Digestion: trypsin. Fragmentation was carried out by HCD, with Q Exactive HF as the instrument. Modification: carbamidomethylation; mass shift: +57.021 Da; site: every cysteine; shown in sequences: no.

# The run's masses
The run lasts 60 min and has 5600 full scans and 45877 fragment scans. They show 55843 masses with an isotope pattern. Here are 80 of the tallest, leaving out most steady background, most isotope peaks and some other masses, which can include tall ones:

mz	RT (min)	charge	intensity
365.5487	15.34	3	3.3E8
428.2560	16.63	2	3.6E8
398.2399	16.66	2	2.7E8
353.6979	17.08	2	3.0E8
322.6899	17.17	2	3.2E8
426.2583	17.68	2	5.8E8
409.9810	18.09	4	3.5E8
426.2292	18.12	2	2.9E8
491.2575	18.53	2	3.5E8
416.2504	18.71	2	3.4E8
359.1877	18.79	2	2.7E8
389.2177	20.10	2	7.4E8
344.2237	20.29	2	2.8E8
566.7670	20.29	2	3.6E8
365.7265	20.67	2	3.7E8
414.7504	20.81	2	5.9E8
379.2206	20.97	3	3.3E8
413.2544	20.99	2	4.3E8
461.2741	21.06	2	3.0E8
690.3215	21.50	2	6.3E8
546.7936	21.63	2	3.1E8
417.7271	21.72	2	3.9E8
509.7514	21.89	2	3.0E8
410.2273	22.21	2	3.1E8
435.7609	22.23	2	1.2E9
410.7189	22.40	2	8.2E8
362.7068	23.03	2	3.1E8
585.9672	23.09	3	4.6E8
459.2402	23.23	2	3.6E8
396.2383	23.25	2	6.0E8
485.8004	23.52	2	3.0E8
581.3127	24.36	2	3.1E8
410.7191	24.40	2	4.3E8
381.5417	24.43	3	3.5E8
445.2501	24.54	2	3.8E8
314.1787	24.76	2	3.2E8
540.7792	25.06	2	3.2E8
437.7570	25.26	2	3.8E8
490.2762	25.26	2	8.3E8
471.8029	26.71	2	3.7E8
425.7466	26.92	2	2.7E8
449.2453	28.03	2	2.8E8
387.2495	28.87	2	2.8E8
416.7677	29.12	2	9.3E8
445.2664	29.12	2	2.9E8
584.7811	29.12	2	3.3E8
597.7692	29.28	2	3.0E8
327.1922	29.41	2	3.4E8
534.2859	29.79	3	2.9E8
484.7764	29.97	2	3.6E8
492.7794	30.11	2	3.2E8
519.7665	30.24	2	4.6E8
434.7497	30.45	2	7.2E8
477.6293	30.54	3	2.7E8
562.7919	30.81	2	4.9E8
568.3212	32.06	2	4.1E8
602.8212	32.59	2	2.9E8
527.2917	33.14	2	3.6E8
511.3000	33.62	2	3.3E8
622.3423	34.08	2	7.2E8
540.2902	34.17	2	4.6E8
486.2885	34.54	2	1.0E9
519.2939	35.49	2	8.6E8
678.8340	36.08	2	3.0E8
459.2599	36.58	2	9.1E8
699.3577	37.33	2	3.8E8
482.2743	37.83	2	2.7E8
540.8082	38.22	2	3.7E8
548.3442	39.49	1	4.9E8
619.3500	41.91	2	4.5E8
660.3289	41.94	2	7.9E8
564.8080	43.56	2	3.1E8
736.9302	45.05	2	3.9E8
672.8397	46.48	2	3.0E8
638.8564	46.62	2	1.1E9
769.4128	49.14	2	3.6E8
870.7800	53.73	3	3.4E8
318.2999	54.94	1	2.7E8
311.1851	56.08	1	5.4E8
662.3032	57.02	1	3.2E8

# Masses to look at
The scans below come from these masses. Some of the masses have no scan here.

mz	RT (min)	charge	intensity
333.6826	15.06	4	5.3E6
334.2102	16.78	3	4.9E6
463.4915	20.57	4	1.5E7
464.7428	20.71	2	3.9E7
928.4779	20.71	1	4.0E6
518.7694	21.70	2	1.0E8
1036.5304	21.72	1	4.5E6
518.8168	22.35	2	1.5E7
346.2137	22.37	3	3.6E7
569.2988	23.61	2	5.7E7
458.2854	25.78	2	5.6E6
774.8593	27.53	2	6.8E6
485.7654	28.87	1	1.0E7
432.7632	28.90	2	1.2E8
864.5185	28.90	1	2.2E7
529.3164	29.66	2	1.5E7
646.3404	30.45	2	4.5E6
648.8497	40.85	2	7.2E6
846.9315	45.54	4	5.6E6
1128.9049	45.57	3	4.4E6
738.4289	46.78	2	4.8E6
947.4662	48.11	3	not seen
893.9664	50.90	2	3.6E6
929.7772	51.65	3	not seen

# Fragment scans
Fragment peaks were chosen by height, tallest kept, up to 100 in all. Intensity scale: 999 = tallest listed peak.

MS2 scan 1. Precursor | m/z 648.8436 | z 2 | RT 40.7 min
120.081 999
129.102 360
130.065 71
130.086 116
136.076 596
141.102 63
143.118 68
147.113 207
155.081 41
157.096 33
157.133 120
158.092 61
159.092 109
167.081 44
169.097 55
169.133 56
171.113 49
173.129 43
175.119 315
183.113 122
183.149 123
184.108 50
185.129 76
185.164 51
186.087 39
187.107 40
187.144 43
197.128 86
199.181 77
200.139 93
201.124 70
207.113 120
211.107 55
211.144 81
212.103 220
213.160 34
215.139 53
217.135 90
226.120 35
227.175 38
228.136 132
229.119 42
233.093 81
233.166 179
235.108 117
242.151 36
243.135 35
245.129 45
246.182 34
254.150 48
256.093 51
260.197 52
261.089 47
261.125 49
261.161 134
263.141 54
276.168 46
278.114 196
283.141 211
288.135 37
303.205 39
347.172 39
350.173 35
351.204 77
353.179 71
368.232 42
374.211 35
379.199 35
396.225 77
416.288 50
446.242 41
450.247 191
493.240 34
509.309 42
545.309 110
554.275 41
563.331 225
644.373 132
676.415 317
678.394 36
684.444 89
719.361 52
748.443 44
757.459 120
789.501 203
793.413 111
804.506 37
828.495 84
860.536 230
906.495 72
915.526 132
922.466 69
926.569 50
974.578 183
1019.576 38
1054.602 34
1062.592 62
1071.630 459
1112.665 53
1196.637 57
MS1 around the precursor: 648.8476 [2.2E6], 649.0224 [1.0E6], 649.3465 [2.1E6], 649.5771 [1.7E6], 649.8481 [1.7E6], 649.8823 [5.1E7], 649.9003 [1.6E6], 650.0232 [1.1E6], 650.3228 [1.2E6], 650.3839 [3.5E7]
Marked peaks:
120.081  imm F
129.102  y1-H2O+
130.086  y1-NH3+
136.076  imm Y
147.113  y1+
246.182  y2+
261.089  b2-NH3+
278.114  b2+
303.205  y3+
416.288  y4+
678.394  y6+
793.413  y7+
906.495  y8+
1019.576  y9+
Interpretation: YNLIDFDLGVK
Confidence: firm

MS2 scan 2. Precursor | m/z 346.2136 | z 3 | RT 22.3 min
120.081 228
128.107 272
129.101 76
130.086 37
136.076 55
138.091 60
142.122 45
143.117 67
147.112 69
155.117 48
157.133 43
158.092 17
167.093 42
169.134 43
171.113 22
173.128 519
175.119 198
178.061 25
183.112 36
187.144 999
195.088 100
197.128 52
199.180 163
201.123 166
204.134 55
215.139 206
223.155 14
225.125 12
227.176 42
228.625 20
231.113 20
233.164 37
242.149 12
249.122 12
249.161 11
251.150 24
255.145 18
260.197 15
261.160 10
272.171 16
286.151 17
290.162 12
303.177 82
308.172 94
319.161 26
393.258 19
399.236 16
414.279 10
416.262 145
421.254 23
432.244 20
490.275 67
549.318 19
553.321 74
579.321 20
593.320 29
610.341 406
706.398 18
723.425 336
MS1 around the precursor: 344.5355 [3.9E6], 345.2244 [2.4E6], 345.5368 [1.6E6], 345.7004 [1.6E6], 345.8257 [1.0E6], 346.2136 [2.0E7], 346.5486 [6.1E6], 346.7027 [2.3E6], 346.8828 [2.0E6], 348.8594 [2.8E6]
Marked peaks:
158.092  y1-NH3+
173.128  a2+
175.119  y1+
183.112  b2-H2O+
201.123  b2+
286.151  y2-NH3+
303.177  y2+
308.172  internal LGH
399.236  y3-NH3+
416.262  y3+
421.254  internal ILGH
553.321  y4+
593.320  y5-NH3+
610.341  y5+
706.398  y6-NH3+
723.425  y6+
Interpretation: VTILGHLQR
Confidence: firm

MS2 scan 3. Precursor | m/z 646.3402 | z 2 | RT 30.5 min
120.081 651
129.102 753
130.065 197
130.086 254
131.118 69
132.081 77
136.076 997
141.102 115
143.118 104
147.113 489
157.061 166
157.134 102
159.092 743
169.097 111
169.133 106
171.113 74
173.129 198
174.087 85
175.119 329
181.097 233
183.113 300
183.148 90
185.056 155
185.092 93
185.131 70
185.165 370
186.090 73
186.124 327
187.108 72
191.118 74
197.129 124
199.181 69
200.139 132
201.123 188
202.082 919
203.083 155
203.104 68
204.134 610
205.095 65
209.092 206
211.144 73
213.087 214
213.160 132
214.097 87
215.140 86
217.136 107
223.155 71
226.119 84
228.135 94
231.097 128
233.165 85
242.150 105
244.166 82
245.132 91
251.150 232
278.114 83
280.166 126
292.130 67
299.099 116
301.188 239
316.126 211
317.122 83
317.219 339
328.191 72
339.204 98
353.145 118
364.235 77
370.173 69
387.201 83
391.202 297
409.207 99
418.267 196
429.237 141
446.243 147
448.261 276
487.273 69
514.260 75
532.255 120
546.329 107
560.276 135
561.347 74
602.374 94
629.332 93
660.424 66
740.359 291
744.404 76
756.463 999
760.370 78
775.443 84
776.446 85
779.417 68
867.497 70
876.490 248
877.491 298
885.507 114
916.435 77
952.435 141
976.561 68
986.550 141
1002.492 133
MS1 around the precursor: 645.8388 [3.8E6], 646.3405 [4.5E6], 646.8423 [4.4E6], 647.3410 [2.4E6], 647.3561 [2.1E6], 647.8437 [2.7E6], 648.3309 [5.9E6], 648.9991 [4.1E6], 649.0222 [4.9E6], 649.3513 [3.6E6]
Marked peaks:
129.102  y1-H2O+
130.086  y1-NH3+
147.113  y1+
174.087  a2+
185.056  b2-NH3+
186.124  y2-H2O+
187.108  y2-NH3+
202.082  b2+
203.083  b2+ isotope
204.134  y2+
299.099  b3-NH3+
316.126  b3+
317.219  y3+
328.191  internal DVI
429.237  internal TDVI
448.261  y4+
561.347  y5+
660.424  y6+
775.443  y7+
776.446  y7+ isotope
876.490  y8+
877.491  y8+ isotope
Interpretation: SNNVTDVIMIGK with an M+1 precursor
Confidence: firm

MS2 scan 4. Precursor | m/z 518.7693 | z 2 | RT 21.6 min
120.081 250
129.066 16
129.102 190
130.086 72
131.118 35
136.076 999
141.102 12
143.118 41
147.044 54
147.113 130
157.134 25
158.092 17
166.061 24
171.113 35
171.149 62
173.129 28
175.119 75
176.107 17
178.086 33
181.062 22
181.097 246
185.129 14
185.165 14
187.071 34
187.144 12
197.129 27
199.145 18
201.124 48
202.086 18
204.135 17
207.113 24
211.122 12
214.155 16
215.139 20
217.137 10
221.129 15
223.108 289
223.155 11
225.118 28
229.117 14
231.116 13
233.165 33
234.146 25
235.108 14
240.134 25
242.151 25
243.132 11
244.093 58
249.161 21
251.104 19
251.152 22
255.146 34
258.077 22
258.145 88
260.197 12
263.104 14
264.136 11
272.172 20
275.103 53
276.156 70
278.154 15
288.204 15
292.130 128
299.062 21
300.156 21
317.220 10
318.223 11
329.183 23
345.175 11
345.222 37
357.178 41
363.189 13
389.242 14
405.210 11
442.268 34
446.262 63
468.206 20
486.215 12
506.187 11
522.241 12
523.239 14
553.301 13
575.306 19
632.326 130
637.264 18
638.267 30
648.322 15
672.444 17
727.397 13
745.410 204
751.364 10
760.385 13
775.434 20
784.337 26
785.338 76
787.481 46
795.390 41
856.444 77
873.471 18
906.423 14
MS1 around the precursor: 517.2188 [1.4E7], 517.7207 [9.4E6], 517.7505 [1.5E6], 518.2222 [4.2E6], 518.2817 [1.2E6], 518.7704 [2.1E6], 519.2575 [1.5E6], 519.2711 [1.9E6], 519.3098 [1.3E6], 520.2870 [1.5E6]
Marked peaks:
129.102  y1-H2O+
130.086  y1-NH3+
136.076  imm Y
143.118  internal LG-CO
147.113  y1+
171.113  internal LG
187.071  internal GE
214.155  internal QL-CO
215.139  internal IE-CO
242.151  internal QL
243.132  internal IE
244.093  internal GEG
258.145  y2-H2O+
264.136  a2+
275.103  b2-NH3+
276.156  y2+
292.130  b2+
300.156  internal LGE
357.178  internal LGEG
389.242  y3+
405.210  b3+
446.262  y4+
575.306  y5+
632.326  y6+
727.397  y7-H2O+
745.410  y7+
856.444  y8-NH3+
873.471  y8+
Interpretation: YQLGEGIEK
Confidence: firm

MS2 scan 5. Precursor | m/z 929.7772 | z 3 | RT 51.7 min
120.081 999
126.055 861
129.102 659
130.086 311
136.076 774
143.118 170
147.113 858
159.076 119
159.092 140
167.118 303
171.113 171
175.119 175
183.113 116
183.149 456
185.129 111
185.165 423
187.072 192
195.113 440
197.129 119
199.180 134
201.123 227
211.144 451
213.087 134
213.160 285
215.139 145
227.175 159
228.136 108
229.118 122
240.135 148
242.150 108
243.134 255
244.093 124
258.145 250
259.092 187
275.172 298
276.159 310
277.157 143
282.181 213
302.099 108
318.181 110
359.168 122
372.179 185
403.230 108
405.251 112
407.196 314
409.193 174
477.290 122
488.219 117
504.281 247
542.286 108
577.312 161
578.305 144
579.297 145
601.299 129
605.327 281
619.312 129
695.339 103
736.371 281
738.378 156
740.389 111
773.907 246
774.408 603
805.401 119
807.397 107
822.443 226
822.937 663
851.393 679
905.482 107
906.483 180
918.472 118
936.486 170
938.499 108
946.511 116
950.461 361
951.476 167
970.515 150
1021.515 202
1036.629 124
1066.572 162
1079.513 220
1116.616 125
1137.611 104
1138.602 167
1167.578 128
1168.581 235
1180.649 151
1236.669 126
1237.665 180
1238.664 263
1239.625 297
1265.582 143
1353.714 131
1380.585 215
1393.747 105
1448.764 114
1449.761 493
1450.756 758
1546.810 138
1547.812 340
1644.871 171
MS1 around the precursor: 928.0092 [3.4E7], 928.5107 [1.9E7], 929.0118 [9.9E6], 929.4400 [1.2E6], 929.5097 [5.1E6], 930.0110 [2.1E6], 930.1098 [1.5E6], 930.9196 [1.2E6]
Marked peaks: nothing assigned
Interpretation: unassigned

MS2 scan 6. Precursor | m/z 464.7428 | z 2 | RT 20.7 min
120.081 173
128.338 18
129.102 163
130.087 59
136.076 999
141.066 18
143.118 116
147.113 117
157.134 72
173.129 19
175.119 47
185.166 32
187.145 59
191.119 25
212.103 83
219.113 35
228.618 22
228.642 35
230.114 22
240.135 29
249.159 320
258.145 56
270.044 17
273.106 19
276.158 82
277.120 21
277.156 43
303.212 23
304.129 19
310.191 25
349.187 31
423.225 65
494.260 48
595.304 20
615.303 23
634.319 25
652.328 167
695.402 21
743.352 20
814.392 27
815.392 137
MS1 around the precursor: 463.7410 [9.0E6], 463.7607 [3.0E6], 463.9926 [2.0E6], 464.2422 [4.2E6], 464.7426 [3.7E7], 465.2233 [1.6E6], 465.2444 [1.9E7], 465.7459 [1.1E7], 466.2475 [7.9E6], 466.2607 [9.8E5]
Marked peaks:
120.081  imm F
129.102  y1-H2O+
130.087  y1-NH3+
136.076  imm Y
147.113  y1+
191.119  internal AF-CO
212.103  internal GTA-H2O
219.113  internal AF
230.114  internal GTA
249.159  a2+
258.145  y2-H2O+
276.158  y2+
277.120  internal FE
277.156  b2+
423.225  y3+
494.260  y4+
595.304  y5+
634.319  y6-H2O+
652.328  y6+
815.392  y7+
Interpretation: IYGTAFEK
Confidence: firm

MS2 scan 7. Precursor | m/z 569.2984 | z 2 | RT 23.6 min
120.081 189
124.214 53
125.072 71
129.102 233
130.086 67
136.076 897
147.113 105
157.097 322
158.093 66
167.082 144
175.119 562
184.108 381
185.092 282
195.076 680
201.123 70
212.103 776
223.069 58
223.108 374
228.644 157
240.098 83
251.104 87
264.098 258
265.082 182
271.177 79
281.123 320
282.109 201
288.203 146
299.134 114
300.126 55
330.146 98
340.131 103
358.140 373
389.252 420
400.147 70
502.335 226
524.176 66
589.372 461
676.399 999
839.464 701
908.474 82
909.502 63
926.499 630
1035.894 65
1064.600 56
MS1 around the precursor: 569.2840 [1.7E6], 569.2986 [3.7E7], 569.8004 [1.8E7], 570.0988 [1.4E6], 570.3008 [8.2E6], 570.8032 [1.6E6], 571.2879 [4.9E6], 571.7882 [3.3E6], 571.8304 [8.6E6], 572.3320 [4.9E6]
Marked peaks:
136.076  imm Y
157.097  internal PS-CO
158.093  y1-NH3+
167.082  internal PS-H2O
175.119  y1+
184.108  a2+
185.092  internal PS
195.076  b2-NH3+
201.123  internal SL
212.103  b2+
223.108  internal SY-CO
251.104  internal SY
271.177  y2-NH3+
281.123  b3-H2O+
282.109  b3-NH3+
288.203  y2+
299.134  b3+
389.252  y3+
502.335  y4+
589.372  y5+
676.399  y6+
839.464  y7+
908.474  y8-H2O+
926.499  y8+
Interpretation: NPSYSSLTIR
Confidence: firm

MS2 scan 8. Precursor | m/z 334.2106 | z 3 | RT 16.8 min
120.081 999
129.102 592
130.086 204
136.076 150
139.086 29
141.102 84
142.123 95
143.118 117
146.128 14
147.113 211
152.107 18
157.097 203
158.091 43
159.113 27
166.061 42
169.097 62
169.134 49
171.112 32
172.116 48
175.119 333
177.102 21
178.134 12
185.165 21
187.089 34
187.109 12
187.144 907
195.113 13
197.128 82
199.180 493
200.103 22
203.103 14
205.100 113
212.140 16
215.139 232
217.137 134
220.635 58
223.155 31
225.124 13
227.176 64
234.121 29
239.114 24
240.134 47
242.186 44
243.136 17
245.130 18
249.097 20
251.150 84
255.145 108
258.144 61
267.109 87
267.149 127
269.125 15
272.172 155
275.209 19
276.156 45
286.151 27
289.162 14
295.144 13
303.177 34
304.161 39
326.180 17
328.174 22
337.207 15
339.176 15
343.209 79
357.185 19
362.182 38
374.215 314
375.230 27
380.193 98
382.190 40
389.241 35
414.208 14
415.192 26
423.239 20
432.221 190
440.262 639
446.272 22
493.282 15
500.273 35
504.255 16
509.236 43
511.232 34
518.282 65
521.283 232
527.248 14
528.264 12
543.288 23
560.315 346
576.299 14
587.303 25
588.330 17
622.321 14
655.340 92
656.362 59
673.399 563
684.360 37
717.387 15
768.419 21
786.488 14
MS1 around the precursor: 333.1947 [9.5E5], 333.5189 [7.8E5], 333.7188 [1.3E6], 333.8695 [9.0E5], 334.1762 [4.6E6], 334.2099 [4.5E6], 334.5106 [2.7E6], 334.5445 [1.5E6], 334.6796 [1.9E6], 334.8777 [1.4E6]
Marked peaks:
158.091  y1-NH3+
175.119  y1+
187.144  a2+
197.128  b2-H2O+
215.139  b2+
286.151  y2-H2O+
304.161  y2+
337.207  y5++
414.208  y3-H2O+
415.192  y3-NH3+
432.221  y3+
543.288  y4-NH3+
560.315  y4+
673.399  y5+
786.488  y6+
Interpretation: ITILKQER
Confidence: firm

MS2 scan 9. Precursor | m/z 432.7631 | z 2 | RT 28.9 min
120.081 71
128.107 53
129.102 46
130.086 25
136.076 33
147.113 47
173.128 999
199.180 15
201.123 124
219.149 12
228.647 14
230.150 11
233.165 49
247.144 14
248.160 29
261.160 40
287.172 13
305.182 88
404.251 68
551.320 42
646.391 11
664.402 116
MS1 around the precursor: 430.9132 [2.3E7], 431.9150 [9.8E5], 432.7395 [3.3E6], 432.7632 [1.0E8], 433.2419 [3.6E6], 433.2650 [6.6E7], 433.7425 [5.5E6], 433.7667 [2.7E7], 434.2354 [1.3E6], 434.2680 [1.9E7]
Marked peaks:
120.081  imm F
129.102  y1-H2O+
130.086  y1-NH3+
147.113  y1+
173.128  a2+
201.123  b2+
219.149  internal FV-CO
230.150  y2-H2O+
233.165  internal LF-CO
247.144  internal FV
248.160  y2+
261.160  internal LF
287.172  y3-H2O+
305.182  y3+
404.251  y4+
551.320  y5+
646.391  y6-H2O+
664.402  y6+
Interpretation: SILFVGTK
Confidence: firm

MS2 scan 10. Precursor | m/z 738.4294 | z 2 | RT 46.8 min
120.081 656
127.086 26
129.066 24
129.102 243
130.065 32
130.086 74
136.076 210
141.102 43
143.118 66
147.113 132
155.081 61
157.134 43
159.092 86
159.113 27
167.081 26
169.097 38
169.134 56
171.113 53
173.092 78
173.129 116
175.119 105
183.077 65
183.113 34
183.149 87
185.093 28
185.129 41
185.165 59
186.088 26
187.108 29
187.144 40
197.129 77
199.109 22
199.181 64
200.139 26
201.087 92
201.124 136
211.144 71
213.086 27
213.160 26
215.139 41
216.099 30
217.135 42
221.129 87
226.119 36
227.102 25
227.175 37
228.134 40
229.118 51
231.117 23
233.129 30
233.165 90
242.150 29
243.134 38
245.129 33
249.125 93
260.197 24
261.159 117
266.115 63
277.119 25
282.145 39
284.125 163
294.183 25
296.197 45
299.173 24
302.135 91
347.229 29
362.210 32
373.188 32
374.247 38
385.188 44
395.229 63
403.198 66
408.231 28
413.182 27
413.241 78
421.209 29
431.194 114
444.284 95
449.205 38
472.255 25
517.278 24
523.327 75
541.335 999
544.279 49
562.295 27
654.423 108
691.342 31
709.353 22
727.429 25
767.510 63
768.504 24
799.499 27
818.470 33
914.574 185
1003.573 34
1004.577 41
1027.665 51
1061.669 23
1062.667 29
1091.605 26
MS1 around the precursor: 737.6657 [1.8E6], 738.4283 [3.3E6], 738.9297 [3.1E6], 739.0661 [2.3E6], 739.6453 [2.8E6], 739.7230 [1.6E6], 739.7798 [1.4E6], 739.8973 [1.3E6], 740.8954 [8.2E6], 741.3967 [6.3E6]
Marked peaks:
120.081  imm F
129.102  y1-H2O+
130.086  y1-NH3+
147.113  y1+
167.081  internal PS-H2O
173.092  a2+
173.129  internal SL-CO
183.077  b2-H2O+
183.113  internal SL-H2O
183.149  internal IP-CO
185.093  internal PS
199.181  internal LI-CO
201.087  b2+
201.124  internal SL
211.144  internal IP
221.129  internal TF-CO
227.175  internal LI
233.165  internal FI-CO
249.125  internal TF
260.197  y2+
261.159  internal FI
282.145  internal PPS
284.125  b3-H2O+
302.135  b3+
347.229  y3+
362.210  internal TFI
374.247  internal IFL
395.229  internal IPPS
408.231  internal FIF
421.209  a4+
431.194  b4-H2O+
444.284  y4+
449.205  b4+
523.327  y5-H2O+
541.335  y5+
544.279  b5-H2O+
562.295  b5+
654.423  y6+
691.342  b6-H2O+
709.353  b6+
767.510  y7+
914.574  y8+
1027.665  y9+
Interpretation: EATFIFLIPPSLK
Confidence: firm

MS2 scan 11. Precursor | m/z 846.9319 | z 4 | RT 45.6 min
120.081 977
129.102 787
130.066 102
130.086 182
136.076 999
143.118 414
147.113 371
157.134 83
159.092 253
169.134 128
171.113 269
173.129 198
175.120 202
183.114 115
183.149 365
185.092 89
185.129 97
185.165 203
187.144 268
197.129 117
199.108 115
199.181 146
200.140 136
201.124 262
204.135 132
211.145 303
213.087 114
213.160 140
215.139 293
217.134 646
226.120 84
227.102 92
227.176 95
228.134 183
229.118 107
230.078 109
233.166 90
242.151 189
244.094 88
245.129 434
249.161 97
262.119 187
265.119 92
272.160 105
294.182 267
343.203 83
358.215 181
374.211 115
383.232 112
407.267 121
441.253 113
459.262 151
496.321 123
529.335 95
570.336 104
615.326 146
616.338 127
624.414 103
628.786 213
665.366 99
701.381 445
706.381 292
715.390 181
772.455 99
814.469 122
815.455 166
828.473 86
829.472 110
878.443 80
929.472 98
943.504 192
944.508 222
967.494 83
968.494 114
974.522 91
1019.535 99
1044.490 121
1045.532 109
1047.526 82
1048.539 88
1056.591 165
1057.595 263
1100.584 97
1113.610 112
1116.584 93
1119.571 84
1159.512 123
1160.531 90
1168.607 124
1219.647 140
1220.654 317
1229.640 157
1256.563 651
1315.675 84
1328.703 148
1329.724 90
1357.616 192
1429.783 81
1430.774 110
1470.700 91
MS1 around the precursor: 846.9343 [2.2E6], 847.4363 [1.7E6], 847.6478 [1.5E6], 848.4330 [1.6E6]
Marked peaks:
120.081  imm F
129.102  y1-H2O+
130.086  y1-NH3+
136.076  imm Y
147.113  y1+
183.149  a2+
204.135  y3++
211.145  b2+
294.182  y2+
358.215  internal PFL
383.232  b4+
407.267  y3+
459.262  internal PFLT
496.321  b5+
570.336  y4+
615.326  b11++
624.414  b6+
628.786  y10++
701.381  y5+
706.381  b13-H2O++
715.390  b13++
929.472  y7+
1044.490  y8+
1100.584  b10+
1113.610  b20++
1159.512  y9+
1219.647  b22-H2O++
1229.640  b11+
1256.563  y10+
1328.703  b12+
1357.616  y11+
1429.783  b13+
1470.700  y12+
Interpretation: LPTALKPESYEVTLQPFLTPDDNNMYIFK
Confidence: firm

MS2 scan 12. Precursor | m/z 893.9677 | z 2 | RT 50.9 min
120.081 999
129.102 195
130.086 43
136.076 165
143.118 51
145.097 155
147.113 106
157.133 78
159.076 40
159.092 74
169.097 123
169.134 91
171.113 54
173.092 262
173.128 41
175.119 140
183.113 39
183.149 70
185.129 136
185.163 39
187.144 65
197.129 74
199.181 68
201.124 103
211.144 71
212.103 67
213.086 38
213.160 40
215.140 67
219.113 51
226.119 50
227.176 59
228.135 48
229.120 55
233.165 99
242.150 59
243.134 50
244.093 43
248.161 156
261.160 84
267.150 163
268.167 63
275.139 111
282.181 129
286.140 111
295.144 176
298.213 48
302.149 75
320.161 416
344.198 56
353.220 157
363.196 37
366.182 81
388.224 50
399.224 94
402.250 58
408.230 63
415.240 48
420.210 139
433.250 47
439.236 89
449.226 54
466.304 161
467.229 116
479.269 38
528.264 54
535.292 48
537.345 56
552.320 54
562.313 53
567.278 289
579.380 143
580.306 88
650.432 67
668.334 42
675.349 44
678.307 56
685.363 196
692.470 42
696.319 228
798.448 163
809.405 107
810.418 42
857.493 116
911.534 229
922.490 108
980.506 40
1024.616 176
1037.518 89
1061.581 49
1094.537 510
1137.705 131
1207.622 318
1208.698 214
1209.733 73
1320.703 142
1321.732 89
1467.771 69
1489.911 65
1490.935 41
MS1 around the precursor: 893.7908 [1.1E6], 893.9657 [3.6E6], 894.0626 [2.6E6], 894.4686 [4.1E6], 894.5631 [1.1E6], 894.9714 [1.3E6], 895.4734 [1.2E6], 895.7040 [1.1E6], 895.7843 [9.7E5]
Marked peaks:
120.081  imm F
129.102  y1-H2O+
130.086  y1-NH3+
143.118  internal LG-CO
145.097  a2+
147.113  y1+
171.113  internal LG
173.092  b2+
199.181  internal LL-CO
201.124  internal DL-CO
215.140  internal IE-CO
219.113  internal AF
227.176  internal LL
229.120  internal DL
233.165  internal FL-CO
243.134  internal IE
248.161  y2+
261.160  internal FL
267.150  internal FF-CO
286.140  internal LGD
295.144  internal FF
302.149  b3-H2O+
320.161  b3+
366.182  internal AFF
399.224  internal LLGD
408.230  internal FFL
420.210  y4+
439.236  a4+
467.229  b4+
567.278  y5+
678.307  y6-H2O+
696.319  y6+
809.405  y7+
922.490  y8+
1037.518  y9+
1094.537  y10+
1207.622  y11+
1320.703  y12+
1467.771  y13+
Interpretation: TAFFLLGDLIEFGDTK
Confidence: firm

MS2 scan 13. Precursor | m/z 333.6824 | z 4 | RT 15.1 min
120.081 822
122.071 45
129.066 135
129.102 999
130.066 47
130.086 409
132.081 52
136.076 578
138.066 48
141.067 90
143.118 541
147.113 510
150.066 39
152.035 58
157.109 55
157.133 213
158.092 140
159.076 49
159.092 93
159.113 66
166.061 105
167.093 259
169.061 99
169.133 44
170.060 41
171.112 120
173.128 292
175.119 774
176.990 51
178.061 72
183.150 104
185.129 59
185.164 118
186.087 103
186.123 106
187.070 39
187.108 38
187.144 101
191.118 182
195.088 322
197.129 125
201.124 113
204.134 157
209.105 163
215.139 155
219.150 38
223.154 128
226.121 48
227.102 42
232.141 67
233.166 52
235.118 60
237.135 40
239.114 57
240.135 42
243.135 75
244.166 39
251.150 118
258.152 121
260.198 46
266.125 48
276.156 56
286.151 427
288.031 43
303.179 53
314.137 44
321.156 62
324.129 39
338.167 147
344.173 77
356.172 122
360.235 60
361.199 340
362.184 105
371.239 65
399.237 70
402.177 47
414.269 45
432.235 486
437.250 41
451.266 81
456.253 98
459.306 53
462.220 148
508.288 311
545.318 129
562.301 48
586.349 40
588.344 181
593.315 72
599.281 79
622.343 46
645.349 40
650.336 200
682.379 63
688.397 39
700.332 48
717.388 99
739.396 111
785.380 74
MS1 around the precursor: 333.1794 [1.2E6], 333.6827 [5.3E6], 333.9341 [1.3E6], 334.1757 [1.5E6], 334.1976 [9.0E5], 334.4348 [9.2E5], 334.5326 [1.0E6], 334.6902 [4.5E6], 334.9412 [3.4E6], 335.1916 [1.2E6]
Marked peaks:
157.109  y1-H2O+
158.092  y1-NH3+
159.092  imm W
175.119  y1+
191.118  b3-H2O++
258.152  a2+
286.151  b2+
344.173  y2-NH3+
361.199  y2+
371.239  a3+
399.237  b3+
432.235  y3+
456.253  b4+
545.318  y4+
593.315  b5+
622.343  a6+
650.336  b6+
682.379  y5+
739.396  y6+
Interpretation: REIGHGHLAWR
Confidence: firm
Probably co-isolated: HAFHGLYR [z=3] - b2+ 209.105, b3+ 356.172, y3+ 451.266, y4+ 508.288, y5+ 645.349

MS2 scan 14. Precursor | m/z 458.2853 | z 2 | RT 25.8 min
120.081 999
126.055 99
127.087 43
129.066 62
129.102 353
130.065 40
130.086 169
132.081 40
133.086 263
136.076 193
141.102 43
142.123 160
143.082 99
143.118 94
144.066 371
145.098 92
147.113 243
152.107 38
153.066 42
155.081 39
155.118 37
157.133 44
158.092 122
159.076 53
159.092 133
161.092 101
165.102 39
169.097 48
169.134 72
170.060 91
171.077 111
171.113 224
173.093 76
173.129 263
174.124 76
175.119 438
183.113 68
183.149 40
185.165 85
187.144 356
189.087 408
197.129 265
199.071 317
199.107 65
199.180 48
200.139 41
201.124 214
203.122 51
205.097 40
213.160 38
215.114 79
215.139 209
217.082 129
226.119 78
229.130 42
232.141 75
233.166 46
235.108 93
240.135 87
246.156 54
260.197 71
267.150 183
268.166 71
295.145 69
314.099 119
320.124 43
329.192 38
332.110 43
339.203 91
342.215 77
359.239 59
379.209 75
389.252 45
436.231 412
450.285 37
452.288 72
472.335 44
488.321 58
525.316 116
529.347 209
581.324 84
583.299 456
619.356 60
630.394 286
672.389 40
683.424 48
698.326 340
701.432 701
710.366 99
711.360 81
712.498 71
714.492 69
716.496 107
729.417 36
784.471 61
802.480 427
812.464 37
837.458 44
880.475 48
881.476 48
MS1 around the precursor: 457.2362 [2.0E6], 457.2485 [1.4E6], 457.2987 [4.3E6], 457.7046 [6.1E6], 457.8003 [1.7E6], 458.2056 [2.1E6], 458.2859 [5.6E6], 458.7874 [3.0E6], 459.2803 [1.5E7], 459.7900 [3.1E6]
Marked peaks:
158.092  y1-NH3+
175.119  y1+
187.144  a2+
197.129  b2-H2O+
215.139  b2+
229.130  y2-NH3+
246.156  y2+
268.166  b3-H2O+
342.215  y3-NH3+
359.239  y3+
529.347  y5+
630.394  y6+
683.424  y7-H2O+
701.432  y7+
784.471  y8-H2O+
802.480  y8+
Interpretation: ITATGLLAR
Confidence: firm

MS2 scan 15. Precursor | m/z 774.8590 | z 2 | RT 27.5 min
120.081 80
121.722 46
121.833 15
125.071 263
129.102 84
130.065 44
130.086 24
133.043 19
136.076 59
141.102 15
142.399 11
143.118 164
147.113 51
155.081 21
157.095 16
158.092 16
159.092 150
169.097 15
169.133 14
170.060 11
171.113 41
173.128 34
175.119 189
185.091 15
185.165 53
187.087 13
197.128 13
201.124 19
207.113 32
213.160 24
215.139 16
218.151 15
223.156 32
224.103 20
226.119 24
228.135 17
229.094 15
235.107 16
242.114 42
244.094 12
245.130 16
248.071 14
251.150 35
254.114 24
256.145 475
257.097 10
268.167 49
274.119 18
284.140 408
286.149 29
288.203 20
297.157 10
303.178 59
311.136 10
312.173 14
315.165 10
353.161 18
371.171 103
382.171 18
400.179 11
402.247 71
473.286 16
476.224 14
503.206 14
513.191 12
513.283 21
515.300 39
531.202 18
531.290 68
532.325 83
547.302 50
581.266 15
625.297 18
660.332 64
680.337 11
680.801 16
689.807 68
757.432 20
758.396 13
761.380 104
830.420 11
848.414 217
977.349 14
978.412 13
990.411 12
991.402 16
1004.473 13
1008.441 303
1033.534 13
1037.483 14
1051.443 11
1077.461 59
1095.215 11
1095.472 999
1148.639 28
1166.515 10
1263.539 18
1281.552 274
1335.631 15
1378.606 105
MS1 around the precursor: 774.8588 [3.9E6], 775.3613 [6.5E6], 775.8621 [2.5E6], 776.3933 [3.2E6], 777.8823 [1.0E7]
Marked peaks:
133.043  imm C(cam)
143.118  a2+
158.092  y1-NH3+
159.092  imm W
171.113  b2+
175.119  y1+
228.135  internal VQ
248.071  internal SC
256.145  internal PW-CO
268.167  b3+
274.119  internal WS
284.140  internal PW
286.149  y2-NH3+
303.178  y2+
353.161  internal PWS-H2O
371.171  internal PWS
402.247  y3+
513.283  y4-H2O+
531.202  internal PWSC
531.290  y4+
660.332  y5+
680.801  y11-H2O++
689.807  y11++
761.380  y6+
848.414  y7+
1008.441  y8+
1077.461  y9-H2O+
1095.472  y9+
1263.539  y10-H2O+
1281.552  y10+
1378.606  y11+
Interpretation: GLPWSCSTEEVQR
Confidence: firm

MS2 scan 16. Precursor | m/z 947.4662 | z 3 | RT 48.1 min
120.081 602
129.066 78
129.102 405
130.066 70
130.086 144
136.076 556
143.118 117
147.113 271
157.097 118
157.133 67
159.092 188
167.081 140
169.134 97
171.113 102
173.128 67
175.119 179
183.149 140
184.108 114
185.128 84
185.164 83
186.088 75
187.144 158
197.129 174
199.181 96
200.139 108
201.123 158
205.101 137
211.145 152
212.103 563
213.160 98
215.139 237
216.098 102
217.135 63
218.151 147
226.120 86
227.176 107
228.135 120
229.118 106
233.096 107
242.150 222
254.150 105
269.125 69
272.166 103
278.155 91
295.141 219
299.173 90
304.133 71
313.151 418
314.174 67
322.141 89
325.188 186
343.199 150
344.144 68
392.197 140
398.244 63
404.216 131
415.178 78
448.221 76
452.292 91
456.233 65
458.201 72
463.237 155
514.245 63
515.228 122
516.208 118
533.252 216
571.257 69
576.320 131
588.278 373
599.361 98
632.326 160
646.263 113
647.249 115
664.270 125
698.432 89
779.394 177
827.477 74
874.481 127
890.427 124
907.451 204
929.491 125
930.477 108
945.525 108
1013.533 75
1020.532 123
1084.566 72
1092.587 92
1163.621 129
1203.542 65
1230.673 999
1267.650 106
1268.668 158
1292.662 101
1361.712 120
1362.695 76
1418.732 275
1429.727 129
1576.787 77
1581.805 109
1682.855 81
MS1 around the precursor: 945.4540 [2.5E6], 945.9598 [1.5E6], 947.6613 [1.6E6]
Marked peaks:
120.081  imm F
129.066  b2+
129.102  y1-H2O+
130.086  y1-NH3+
147.113  y1+
242.150  b3+
278.155  y2+
299.173  internal GQI
304.133  internal TMA
325.188  b4-H2O+
343.199  b4+
344.144  internal DID
392.197  y3+
456.233  b5-H2O+
463.237  y4+
576.320  y5+
874.481  y8+
945.525  y9+
1092.587  y10+
1163.621  y11+
1292.662  y12+
1429.727  y13+
1576.787  y14+
Interpretation: AGLTMADIDVFEFHEAFAGQILANMK with an M+1 precursor
Confidence: firm

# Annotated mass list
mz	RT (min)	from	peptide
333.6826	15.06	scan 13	REIGHGHLAWR
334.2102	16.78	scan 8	ITILKQER
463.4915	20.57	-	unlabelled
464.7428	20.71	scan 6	IYGTAFEK
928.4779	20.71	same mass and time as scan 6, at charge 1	IYGTAFEK
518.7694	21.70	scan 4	YQLGEGIEK
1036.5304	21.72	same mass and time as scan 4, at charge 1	YQLGEGIEK
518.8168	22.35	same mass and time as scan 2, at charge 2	VTILGHLQR
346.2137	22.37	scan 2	VTILGHLQR
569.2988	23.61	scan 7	NPSYSSLTIR
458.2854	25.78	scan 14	ITATGLLAR
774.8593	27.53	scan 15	GLPWSCSTEEVQR
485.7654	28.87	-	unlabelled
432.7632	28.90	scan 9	SILFVGTK
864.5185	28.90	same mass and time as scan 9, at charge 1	SILFVGTK
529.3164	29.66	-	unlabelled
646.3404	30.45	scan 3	SNNVTDVIMIGK with an M+1 precursor
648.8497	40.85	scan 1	YNLIDFDLGVK
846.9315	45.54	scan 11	LPTALKPESYEVTLQPFLTPDDNNMYIFK
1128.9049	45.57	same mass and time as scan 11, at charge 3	LPTALKPESYEVTLQPFLTPDDNNMYIFK
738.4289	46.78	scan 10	EATFIFLIPPSLK
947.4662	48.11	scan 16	AGLTMADIDVFEFHEAFAGQILANMK with an M+1 precursor
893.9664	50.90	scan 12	TAFFLLGDLIEFGDTK
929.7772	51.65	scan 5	unlabelled